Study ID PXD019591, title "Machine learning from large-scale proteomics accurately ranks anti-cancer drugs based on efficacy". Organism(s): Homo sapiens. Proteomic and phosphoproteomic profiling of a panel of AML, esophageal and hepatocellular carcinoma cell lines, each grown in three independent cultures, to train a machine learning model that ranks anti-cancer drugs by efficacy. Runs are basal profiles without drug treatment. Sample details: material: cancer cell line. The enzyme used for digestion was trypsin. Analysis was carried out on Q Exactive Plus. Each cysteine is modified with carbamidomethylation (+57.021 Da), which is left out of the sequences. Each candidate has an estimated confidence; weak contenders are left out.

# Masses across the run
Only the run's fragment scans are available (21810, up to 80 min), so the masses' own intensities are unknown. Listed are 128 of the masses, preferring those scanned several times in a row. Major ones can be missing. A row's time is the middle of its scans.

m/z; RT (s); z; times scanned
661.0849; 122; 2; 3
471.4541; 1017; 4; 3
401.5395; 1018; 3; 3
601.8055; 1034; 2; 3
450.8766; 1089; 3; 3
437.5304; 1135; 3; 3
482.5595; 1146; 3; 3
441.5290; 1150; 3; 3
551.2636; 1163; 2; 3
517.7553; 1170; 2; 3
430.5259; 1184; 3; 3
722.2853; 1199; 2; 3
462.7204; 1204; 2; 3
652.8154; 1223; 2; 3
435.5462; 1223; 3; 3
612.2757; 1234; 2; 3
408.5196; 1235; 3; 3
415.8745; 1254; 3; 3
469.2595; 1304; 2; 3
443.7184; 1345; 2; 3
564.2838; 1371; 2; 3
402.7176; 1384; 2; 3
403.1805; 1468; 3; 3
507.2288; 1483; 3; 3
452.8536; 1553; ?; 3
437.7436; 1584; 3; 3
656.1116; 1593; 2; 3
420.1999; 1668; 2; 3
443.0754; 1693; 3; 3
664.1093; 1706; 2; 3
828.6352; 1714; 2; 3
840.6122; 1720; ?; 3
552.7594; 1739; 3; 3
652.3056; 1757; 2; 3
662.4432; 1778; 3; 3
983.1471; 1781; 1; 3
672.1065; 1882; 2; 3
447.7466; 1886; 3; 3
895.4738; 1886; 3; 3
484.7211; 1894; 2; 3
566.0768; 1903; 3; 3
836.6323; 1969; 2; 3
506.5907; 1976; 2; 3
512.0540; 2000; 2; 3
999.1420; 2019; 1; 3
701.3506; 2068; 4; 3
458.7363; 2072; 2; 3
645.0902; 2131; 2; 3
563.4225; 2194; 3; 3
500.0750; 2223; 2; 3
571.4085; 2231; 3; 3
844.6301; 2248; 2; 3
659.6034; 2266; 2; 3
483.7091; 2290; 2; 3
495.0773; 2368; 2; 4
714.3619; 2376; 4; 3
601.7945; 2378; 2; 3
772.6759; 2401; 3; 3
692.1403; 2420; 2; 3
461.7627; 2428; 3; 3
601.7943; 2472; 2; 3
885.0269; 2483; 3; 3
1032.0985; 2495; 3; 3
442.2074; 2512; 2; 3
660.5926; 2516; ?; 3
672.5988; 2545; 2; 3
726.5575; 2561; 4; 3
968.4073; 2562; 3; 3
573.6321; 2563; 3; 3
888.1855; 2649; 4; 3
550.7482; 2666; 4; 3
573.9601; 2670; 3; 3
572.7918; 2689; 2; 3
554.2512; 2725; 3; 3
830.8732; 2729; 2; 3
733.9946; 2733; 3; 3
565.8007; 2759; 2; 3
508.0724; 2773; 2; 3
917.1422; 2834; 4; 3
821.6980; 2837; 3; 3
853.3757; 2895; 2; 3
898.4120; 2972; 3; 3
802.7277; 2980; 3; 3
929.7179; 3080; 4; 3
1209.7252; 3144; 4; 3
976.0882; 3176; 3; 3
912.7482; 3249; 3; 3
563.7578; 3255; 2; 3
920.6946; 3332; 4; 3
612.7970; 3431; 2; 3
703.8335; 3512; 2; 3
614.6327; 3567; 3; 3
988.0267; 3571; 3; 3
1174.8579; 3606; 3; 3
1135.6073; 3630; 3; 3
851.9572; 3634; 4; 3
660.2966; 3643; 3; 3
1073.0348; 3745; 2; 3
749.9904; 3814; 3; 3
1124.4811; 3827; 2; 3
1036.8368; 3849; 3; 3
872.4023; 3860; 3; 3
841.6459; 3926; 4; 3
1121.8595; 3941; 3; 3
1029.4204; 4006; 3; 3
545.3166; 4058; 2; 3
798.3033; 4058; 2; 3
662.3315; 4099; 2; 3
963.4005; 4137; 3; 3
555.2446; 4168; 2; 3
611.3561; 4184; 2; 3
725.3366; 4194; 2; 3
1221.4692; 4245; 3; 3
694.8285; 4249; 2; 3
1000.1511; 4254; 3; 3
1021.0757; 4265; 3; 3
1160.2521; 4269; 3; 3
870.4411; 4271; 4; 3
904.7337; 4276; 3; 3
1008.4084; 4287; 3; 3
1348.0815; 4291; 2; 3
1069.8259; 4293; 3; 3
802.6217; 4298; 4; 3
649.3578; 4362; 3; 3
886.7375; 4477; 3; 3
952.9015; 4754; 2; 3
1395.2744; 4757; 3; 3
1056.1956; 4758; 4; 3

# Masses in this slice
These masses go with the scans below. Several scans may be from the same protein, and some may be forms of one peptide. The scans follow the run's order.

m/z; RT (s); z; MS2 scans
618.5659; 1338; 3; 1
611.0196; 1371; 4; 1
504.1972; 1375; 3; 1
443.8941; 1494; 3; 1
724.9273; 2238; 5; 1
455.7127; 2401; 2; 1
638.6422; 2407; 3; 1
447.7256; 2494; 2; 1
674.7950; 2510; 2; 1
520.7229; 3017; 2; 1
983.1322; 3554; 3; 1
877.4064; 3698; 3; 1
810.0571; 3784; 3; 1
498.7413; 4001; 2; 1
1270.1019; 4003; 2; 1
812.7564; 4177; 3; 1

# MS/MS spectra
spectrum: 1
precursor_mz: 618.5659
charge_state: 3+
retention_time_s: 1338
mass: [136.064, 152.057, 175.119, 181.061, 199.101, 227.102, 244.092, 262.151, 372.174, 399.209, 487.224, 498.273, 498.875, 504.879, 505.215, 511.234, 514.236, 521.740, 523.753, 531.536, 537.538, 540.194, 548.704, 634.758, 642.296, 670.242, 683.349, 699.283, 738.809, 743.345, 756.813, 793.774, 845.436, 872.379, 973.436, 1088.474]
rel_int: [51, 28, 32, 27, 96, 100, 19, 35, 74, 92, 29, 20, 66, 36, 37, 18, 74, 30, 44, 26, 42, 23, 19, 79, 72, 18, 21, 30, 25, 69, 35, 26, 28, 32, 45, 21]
Fragment annotation:
mz,ion
227.102,PE internal
399.209,y3
514.236,y4
372.174,y6^2
642.296,y5
743.345,y6
973.436,y8
537.538,y13^3
262.151,y2
756.813,y13-98^2
872.379,y7
175.119,y1
487.224,y8^2
1088.474,y9
244.092,b2
Peptide: ENPEES[Phospho]DTETQDHSR
Assignment confidence: very strong, 99%
From: Oxysterol-binding protein-related protein 5 (OSBPL5, Q9H0X9)

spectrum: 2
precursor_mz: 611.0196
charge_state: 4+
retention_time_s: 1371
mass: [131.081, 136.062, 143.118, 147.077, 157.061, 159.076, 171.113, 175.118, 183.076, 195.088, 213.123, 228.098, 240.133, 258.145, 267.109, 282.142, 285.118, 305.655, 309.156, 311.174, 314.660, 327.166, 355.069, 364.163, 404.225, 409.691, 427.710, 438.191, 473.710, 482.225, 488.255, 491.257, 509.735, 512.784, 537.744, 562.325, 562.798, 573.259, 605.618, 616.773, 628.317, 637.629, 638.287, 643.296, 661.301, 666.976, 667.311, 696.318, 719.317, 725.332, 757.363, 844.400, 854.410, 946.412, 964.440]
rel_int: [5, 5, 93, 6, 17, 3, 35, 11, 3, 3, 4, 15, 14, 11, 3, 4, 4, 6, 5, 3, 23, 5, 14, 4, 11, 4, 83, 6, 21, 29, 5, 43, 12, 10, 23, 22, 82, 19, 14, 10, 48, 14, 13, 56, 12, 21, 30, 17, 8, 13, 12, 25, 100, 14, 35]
Fragment annotation:
mz,ion
854.410,y8
143.118,a2
427.710,y8^2
628.317,y6
491.257,y5
171.113,b2
844.400,y15^2
314.660,y6^2
240.133,b3-18
757.363,y7
175.118,y1
404.225,y4
258.145,b3
305.655,y6-18^2
327.166,b4-18
131.081,SA-28 internal
364.163,PEH internal
159.076,SA internal
267.109,EH internal
Peptide: GLSSAGGGS[Phospho]PHREDAQPEHSASAR
Assignment confidence: strong, 85%
From: Transcription factor IIIB 90 kDa subunit (BRF1, Q92994)

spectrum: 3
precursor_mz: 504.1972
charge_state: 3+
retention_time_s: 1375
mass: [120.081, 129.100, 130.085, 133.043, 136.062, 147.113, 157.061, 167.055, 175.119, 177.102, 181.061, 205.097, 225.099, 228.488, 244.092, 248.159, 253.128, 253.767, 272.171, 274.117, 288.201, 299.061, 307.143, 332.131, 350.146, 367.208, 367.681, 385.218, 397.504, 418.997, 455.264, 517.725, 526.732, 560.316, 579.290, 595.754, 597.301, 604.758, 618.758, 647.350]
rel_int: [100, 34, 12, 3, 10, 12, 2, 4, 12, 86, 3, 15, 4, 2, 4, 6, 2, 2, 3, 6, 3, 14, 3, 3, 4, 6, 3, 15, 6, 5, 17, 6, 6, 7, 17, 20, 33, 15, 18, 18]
Fragment annotation:
mz,ion
120.081,imm(F)
177.102,a2
597.301,y5
579.290,y5-18
385.218,y3
604.758,y11-98^2
205.097,b2
147.113,y1
130.085,y1-17
517.725,y9-18^2
526.732,y9^2
367.208,y3-18
274.117,b3-98
248.159,y2
350.146,HPD internal
133.043,imm(C(cam))
367.681,y6^2
Peptide: GFS[Phospho]SSCAHPDHTK
Assignment confidence: weak, 55%
Other possibilities: GFSSS[Phospho]CAHPDHTK (very weak, 25%); GFSS[Phospho]SCAHPDHTK (very weak, 20%)
The peaks do not settle the modification site.
From: Isoform 2 of ATP-dependent RNA helicase DHX30 (DHX30, Q7L2E3-2)

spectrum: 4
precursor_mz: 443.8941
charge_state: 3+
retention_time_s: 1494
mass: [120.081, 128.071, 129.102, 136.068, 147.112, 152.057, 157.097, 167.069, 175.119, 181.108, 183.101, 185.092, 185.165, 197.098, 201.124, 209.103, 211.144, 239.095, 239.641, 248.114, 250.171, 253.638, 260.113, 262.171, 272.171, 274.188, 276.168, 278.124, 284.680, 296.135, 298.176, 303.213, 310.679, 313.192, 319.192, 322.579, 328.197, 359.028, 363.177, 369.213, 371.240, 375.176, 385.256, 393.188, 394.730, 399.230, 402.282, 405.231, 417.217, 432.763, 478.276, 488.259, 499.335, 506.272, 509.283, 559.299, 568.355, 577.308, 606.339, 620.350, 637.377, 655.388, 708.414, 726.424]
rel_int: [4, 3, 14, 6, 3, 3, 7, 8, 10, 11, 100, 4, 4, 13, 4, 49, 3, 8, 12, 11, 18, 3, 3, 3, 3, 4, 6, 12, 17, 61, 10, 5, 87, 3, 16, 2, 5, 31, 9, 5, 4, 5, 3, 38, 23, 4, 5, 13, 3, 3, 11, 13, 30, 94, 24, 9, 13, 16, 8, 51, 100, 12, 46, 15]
Fragment annotation:
mz,ion
506.272,b5
296.135,b3
209.103,b2
393.188,b4
499.335,y4
250.171,y4^2
284.680,y5-98^2
577.308,b6
726.424,y7-98
129.102,y1-18
488.259,b5-18
568.355,y5-98
197.098,b4^2
655.388,y6-98
278.124,b3-18
181.108,a2
478.276,a5
298.176,SPL internal
559.299,b6-18
157.097,SP-28 internal
328.197,y6-98^2
375.176,b4-18
369.213,ASPL internal
402.282,y3
303.213,y2
185.092,SP internal
385.256,y3-17
211.144,PL internal
147.112,y1
253.638,b5^2
Peptide: HASPLASS[Phospho]PVRK
Assignment confidence: very strong, 99%
From: E3 SUMO-protein ligase RanBP2 (RANBP2, P49792) (or a close relative)

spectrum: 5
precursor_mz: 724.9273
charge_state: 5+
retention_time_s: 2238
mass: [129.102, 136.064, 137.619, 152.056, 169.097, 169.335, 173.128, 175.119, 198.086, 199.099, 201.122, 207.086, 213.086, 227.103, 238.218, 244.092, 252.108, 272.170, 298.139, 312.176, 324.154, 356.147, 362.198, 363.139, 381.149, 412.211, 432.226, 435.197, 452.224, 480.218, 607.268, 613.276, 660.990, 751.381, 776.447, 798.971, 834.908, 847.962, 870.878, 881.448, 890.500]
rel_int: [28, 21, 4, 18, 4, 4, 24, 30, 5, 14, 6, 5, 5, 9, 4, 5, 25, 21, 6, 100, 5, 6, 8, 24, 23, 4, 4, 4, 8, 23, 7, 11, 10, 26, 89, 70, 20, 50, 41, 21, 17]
Fragment annotation:
mz,ion
312.176,y2
870.878,y16^2
175.119,y1
881.448,y8
613.276,y17^3
362.198,y6^2
452.224,AKDH internal
298.139,PEA internal
324.154,PPE internal
244.092,EGG internal
432.226,b4-98
Peptide: KS[Phospho]SFNVSDVARPEAAGSPPEEGGCTEGTPAKDHR
Assignment confidence: very weak, 20%
Other possibilities: KSS[Phospho]FNVSDVARPEAAGSPPEEGGCTEGTPAKDHR (very weak, 15%); KSSFNVS[Phospho]DVARPEAAGSPPEEGGCTEGTPAKDHR (very weak, 15%); KSSFNVSDVARPEAAGS[Phospho]PPEEGGCTEGTPAKDHR (very weak, 10%)
The peaks do not settle the modification site.
From: Rho GTPase-activating protein 45 (ARHGAP45, Q92619), if the peptide is right

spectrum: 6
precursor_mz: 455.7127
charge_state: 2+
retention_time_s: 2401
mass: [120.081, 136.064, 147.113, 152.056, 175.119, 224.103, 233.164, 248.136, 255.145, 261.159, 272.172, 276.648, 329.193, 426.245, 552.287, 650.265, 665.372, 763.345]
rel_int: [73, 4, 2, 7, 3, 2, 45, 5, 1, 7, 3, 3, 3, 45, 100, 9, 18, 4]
Fragment annotation:
mz,ion
552.287,y6-98
120.081,imm(F)
233.164,a2
426.245,y4
665.372,y7-98
650.265,y6
261.159,b2
248.136,y5-98^2
763.345,y7
276.648,y6-98^2
272.172,y2
329.193,y3
175.119,y1
255.145,y2-17
Peptide: FLGS[Phospho]PGPR
Assignment confidence: very strong, 99%
From: Oxysterol-binding protein-related protein 5 (OSBPL5, Q9H0X9)

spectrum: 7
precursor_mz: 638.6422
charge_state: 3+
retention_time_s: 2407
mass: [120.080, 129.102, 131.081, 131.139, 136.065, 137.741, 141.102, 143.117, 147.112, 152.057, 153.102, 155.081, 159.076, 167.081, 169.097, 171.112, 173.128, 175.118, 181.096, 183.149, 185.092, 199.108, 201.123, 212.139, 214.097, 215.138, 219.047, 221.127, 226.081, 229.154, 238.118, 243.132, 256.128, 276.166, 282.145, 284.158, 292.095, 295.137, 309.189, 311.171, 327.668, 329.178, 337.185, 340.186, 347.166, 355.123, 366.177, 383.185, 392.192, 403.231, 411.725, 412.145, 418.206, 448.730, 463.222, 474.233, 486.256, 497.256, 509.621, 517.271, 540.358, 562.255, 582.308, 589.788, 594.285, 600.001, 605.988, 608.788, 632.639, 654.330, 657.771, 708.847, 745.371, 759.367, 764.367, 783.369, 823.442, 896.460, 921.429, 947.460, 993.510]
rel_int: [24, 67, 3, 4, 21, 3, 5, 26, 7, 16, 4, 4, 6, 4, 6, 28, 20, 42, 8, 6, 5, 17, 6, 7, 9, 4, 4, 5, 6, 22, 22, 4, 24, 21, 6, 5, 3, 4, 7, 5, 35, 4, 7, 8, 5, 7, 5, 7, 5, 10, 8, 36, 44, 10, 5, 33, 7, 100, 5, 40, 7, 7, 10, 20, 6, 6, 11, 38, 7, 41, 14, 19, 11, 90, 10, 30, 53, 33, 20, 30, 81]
Fragment annotation:
mz,ion
497.256,y9^2
993.510,y9
418.206,y4
175.118,y1
654.330,y6
517.271,y5
327.668,y6^2
896.460,y8
783.369,y7
171.112,GL internal
143.117,GL-28 internal
745.371,y14-18^2
605.988,parent-98^3
582.308,y11^2
448.730,y8^2
340.186,PLE internal
212.139,b2-98
383.185,y7-18^2
632.639,parent-18^3
309.189,b3-98
347.166,y3
392.192,y7^2
185.092,PS internal
366.177,EHV internal
215.138,LE-28 internal
243.132,LE internal
167.081,PS-18 internal
Peptide: KT[Phospho]PSQEGLPLEHVAGDR
Assignment confidence: weak, 50%
Other possibilities: KTPS[Phospho]QEGLPLEHVAGDR (weak, 50%)
The peaks do not settle the modification site.
From: tRNA (uracil-5-)-methyltransferase homolog A (TRMT2A, Q8IZ69)

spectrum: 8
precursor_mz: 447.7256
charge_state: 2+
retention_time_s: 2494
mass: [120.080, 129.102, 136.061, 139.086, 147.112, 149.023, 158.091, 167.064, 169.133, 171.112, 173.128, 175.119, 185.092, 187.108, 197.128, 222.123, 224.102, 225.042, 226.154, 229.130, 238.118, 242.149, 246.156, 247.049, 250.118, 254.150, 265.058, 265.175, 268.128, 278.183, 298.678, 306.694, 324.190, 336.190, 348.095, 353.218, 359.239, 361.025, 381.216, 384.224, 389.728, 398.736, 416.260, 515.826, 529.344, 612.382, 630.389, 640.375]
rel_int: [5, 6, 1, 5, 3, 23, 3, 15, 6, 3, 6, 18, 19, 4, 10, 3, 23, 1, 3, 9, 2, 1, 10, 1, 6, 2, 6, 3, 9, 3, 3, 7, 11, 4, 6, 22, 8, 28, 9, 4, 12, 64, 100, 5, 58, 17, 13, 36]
Fragment annotation:
mz,ion
416.260,y4
398.736,parent-98^2
529.344,y5
175.119,y1
612.382,y6-18
630.389,y6
246.156,y2
268.128,b3-98
229.130,y2-17
381.216,b4-98
359.239,y3
306.694,y6-18^2
348.095,b3-18
265.058,b2
265.175,y5^2
158.091,y1-17
171.112,LG internal
247.049,b2-18
242.149,GIA internal
Peptide: S[Phospho]PTLGIAR
Assignment confidence: strong, 90%
Other possibilities: SPT[Phospho]LGIAR (very weak, 10%)
The peaks do not settle the modification site.
From: Cell division cycle-associated protein 3 (CDCA3, Q99618)

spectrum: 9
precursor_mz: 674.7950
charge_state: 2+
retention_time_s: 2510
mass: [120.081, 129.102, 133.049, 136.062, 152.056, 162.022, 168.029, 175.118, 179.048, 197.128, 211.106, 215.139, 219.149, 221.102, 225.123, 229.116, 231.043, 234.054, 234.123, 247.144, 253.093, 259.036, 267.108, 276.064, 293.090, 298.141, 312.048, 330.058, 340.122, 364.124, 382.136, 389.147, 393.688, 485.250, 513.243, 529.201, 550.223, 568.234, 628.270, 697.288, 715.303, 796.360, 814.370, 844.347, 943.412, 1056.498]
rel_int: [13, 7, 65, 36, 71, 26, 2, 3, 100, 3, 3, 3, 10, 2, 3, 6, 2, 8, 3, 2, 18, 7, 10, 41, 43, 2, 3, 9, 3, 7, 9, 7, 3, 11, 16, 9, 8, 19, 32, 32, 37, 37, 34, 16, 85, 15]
Fragment annotation:
mz,ion
179.048,y1
943.412,b8
293.090,y2
276.064,y2-17
715.303,b6
796.360,b7-18
814.370,b7
628.270,b5
697.288,b6-18
253.093,HD internal
513.243,b4
1056.498,b9
120.081,imm(F)
485.250,a4
219.149,a2
267.108,EH internal
382.136,EHD internal
529.201,FEHD internal
389.147,y3-17
364.124,EHD-18 internal
229.116,VE internal
340.122,HDS internal
211.106,VE-18 internal
247.144,b2
Peptide: VFEHDSVELNC
Assignment confidence: very strong, 99%
From: S-formylglutathione hydrolase (ESD, P10768)

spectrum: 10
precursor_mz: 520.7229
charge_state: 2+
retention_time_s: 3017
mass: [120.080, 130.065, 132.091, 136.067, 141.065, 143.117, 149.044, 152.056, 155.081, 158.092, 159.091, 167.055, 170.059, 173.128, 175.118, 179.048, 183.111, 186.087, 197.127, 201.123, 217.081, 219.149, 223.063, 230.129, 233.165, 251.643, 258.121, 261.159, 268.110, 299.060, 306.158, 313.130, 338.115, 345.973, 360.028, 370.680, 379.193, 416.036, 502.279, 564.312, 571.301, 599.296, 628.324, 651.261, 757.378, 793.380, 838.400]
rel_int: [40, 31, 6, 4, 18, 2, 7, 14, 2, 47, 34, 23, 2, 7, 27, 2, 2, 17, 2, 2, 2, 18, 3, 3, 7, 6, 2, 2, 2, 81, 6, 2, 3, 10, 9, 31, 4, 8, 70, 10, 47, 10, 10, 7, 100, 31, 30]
Fragment annotation:
mz,ion
757.378,y6-98
502.279,y4
158.092,a2
571.301,y5-98
159.091,imm(W)
175.118,y1
186.087,b2
651.261,y5-18
306.158,y2
251.643,y4^2
379.193,y6-98^2
230.129,AW-28 internal
197.127,PV internal
258.121,AW internal
Peptide: NAWS[Phospho]PVMR
Assignment confidence: very strong, 99%
From: Rho GTPase-activating protein 45 (ARHGAP45, Q92619)

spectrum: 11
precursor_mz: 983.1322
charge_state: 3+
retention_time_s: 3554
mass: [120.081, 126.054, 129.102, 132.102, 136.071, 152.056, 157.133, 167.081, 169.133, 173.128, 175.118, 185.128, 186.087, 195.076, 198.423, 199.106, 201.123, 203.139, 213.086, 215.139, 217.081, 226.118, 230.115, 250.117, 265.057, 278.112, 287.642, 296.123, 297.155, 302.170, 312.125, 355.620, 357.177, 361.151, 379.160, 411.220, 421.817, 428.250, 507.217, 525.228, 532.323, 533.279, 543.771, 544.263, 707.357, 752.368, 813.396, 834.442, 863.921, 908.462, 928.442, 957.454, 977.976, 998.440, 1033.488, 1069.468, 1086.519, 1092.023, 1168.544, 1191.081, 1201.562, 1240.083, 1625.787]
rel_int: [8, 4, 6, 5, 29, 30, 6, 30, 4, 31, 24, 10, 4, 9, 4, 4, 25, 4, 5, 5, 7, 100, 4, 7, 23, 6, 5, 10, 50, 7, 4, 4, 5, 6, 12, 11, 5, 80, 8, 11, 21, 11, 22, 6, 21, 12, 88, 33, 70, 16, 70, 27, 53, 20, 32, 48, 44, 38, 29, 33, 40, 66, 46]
Fragment annotation:
mz,ion
813.396,y14^2
863.921,y15^2
928.442,y16^2
977.976,y17^2
1625.787,y14
1201.562,y10
834.442,y7
1033.488,y18-17^2
173.128,a2
201.123,b2
175.118,y1
265.057,PS[Phospho] internal
543.771,y9^2
707.357,y12^2
532.323,y4
120.081,imm(F)
302.170,b3
215.139,LT internal
213.086,PD internal
357.177,QVE internal
230.115,TQ internal
199.106,TP internal
Peptide: SLTPS[Phospho]PTTQVETPDLVDHDNTSPLFR
Assignment confidence: moderate, 80%
From: Tyrosine-protein phosphatase non-receptor type 12 (PTPN12, Q05209), if the peptide is right

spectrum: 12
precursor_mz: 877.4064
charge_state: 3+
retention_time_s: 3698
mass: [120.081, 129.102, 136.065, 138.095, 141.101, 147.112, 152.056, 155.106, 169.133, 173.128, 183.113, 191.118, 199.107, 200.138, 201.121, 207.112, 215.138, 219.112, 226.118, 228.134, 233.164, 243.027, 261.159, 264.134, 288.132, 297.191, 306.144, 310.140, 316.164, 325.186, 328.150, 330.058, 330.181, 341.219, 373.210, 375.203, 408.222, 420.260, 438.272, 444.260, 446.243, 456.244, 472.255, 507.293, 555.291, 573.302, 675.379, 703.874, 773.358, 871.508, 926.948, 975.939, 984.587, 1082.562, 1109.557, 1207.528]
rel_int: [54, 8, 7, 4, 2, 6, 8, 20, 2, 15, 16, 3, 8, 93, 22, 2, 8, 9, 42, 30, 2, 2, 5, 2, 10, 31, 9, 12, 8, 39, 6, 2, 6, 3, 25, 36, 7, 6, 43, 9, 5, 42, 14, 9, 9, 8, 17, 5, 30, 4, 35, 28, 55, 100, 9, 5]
Fragment annotation:
mz,ion
200.138,a2
120.081,imm(F)
456.244,y4-98
375.203,b3
926.948,y16-98^2
228.134,b2
975.939,y16^2
373.210,y3
310.140,PTE-18 internal
288.132,FAS-18 internal
1109.557,y9-98
306.144,FAS internal
555.291,y9-98^2
129.102,y1-18
147.112,y1
328.150,PTE internal
446.243,b4
1207.528,y9
Peptide: NLFASFPTEESSINYTFKT[Phospho]PEK
Assignment confidence: strong, 90%
From: E3 SUMO-protein ligase RanBP2 (RANBP2, P49792)

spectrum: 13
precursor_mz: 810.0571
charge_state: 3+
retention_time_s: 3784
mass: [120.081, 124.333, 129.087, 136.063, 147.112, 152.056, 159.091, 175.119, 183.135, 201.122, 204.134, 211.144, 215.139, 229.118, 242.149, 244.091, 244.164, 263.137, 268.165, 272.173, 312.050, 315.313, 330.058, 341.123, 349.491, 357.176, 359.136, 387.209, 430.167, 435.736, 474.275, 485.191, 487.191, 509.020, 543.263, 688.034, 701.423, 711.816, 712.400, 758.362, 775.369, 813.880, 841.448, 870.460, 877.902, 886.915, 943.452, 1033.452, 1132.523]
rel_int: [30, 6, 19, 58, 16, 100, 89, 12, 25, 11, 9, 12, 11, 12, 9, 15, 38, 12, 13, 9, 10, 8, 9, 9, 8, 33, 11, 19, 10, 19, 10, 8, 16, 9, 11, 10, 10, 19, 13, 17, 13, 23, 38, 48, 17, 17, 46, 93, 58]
Fragment annotation:
mz,ion
159.091,imm(W)
1132.523,b19-18^2
943.452,y16^2
841.448,y8-98
244.164,y2
357.176,b3
813.880,y14-17^2
758.362,y13^2
886.915,y15^2
877.902,y15-18^2
147.112,y1
229.118,b2
201.122,a2
Peptide: IDQWLEQYTQAIETAGRT[Phospho]PK
Assignment confidence: moderate, 75%
Other possibilities: IDQWLEQYTQAIET[Phospho]AGRTPK (very weak, 15%)
The peaks do not settle the modification site.
From: Lymphocyte-specific protein 1 (LSP1, P33241)

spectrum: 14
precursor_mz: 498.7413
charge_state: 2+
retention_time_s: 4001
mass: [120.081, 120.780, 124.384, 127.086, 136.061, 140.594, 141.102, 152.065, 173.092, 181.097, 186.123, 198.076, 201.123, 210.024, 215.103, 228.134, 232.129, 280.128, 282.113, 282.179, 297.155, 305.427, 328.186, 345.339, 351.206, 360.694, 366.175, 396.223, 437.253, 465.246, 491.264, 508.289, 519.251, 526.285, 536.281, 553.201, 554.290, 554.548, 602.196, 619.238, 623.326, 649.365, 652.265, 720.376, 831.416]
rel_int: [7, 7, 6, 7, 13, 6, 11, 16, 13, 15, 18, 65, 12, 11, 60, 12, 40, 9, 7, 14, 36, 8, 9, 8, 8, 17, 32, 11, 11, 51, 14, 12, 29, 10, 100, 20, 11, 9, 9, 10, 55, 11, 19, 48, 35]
Fragment annotation:
mz,ion
215.103,y2-17
232.129,y2
553.201,b5
652.265,b6
554.290,b6-98
328.186,y3-17
Peptide: ASS[Phospho]LNVLNV
Assignment confidence: weak, 40%
Other possibilities: AS[Phospho]SLNVLNV (very weak, 25%)
The peaks do not settle the modification site.
From: Isoform J of Kinesin light chain 1 (KLC1, Q07866-4) (or a close relative), if the peptide is right

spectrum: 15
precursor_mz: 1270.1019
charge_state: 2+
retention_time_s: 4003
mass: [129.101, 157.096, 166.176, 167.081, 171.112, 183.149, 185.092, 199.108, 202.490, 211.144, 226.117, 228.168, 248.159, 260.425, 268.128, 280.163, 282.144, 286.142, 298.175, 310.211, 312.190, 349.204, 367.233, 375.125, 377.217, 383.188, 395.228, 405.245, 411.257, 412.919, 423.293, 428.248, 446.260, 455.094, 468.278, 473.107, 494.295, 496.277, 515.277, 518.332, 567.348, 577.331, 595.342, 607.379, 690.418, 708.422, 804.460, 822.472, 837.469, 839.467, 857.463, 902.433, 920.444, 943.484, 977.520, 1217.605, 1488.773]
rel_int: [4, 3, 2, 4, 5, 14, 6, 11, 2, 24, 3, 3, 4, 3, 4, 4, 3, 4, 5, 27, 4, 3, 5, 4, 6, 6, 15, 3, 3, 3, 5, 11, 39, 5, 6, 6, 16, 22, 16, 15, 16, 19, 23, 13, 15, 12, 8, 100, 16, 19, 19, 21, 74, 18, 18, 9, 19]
Fragment annotation:
mz,ion
822.472,y8-98
920.444,y8
446.260,y4
310.211,PLV internal
211.144,PL internal
595.342,b6
496.277,b5
902.433,y8-18
577.331,b6-18
977.520,b10-18
515.277,y5-98
494.295,PSPLV internal
837.469,b8
567.348,a6
395.228,PSPL internal
690.418,b7-18
183.149,PL-28 internal
607.379,PSPLVL internal
708.422,b7
428.248,y4-18
199.108,b2
383.188,b4
468.278,a5
185.092,PS internal
298.175,SPL internal
171.112,a2
423.293,PLVL internal
280.163,SPL-18 internal
167.081,PS-18 internal
248.159,y2
268.128,b3-18
286.142,b3
129.101,y1-18
349.204,y3
282.144,PSP internal
157.096,PS-28 internal
Peptide: TPSPLVLEGTIEQSS[Phospho]PPLS[Phospho]PTTK
Assignment confidence: moderate, 75%
Other possibilities: TPSPLVLEGT[Phospho]IEQSSPPLS[Phospho]PTTK (very weak, 15%); TPSPLVLEGTIEQS[Phospho]SPPLS[Phospho]PTTK (very weak, 10%)
The peaks do not settle the modification site.
From: Lymphocyte-specific protein 1 (LSP1, P33241)

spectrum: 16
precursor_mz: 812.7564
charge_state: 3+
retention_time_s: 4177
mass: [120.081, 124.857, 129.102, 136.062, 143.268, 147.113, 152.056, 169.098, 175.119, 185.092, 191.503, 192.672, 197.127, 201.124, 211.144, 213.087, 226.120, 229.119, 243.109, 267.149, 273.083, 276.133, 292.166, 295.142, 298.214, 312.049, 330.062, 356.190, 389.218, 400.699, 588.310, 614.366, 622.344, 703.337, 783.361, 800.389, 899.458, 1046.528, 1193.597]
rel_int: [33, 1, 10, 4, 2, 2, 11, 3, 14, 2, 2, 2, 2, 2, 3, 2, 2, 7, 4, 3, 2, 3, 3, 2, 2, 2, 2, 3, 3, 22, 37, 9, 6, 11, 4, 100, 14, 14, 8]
Fragment annotation:
mz,ion
800.389,y7
588.310,y5
120.081,imm(F)
400.699,y7^2
899.458,y8
175.119,y1
1046.528,y9
703.337,y6
1193.597,y10
229.119,b2
622.344,b11^2
783.361,y7-17
276.133,FQ internal
389.218,LFQ internal
211.144,PL internal
267.149,FF-28 internal
213.087,PD internal
295.142,FF internal
197.127,VP internal
201.124,a2
185.092,PD-28 internal
Peptide: LDSSQVKPLFQFFVPDALNDR
Assignment confidence: strong, 90%
From: Stalled ribosome sensor GCN1 (GCN1, Q92616)

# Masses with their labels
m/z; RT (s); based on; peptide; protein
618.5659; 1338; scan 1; ENPEES[Phospho]DTETQDHSR; OSBPL5
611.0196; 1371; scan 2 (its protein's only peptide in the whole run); GLSSAGGGS[Phospho]PHREDAQPEHSASAR; BRF1 (rests on one peptide)
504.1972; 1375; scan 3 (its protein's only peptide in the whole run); GFS[Phospho]SSCAHPDHTK (site uncertain); DHX30 (rests on one peptide)
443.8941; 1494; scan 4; HASPLASS[Phospho]PVRK; RANBP2 (or a close relative)
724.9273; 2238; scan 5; KS[Phospho]SFNVSDVARPEAAGSPPEEGGCTEGTPAKDHR (only a guess); ARHGAP45, if the peptide is right
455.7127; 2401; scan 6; FLGS[Phospho]PGPR; OSBPL5
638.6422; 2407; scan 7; KT[Phospho]PSQEGLPLEHVAGDR (site uncertain); TRMT2A
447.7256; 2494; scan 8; S[Phospho]PTLGIAR (site uncertain); CDCA3
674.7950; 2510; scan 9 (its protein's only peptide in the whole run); VFEHDSVELNC; ESD (rests on one peptide)
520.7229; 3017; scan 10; NAWS[Phospho]PVMR; ARHGAP45
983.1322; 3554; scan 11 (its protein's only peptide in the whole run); SLTPS[Phospho]PTTQVETPDLVDHDNTSPLFR (uncertain); PTPN12, if the peptide is right (rests on one peptide)
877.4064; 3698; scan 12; NLFASFPTEESSINYTFKT[Phospho]PEK; RANBP2
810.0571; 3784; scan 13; IDQWLEQYTQAIETAGRT[Phospho]PK (site uncertain); LSP1
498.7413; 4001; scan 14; ASS[Phospho]LNVLNV (only a guess); KLC1 (or a close relative), if the peptide is right
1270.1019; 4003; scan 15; TPSPLVLEGTIEQSS[Phospho]PPLS[Phospho]PTTK (site uncertain); LSP1
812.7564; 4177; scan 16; LDSSQVKPLFQFFVPDALNDR; GCN1

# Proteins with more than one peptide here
- Scans 1 and 6: 2 peptides of Oxysterol-binding protein-related protein 5 (OSBPL5, Q9H0X9). These scans cover residues 307-321 and 744-751 of its 879 residues.
- Scans 4 and 12: 2 peptides of E3 SUMO-protein ligase RanBP2 (RANBP2, P49792). These scans cover residues 2244-2255 and 2595-2616 of its 3224 residues. 1 of the peptides could also come from a close relative.
- Scans 13 and 15: 2 peptides of Lymphocyte-specific protein 1 (LSP1, P33241). These scans cover residues 175-197 and 227-246 of its 339 residues.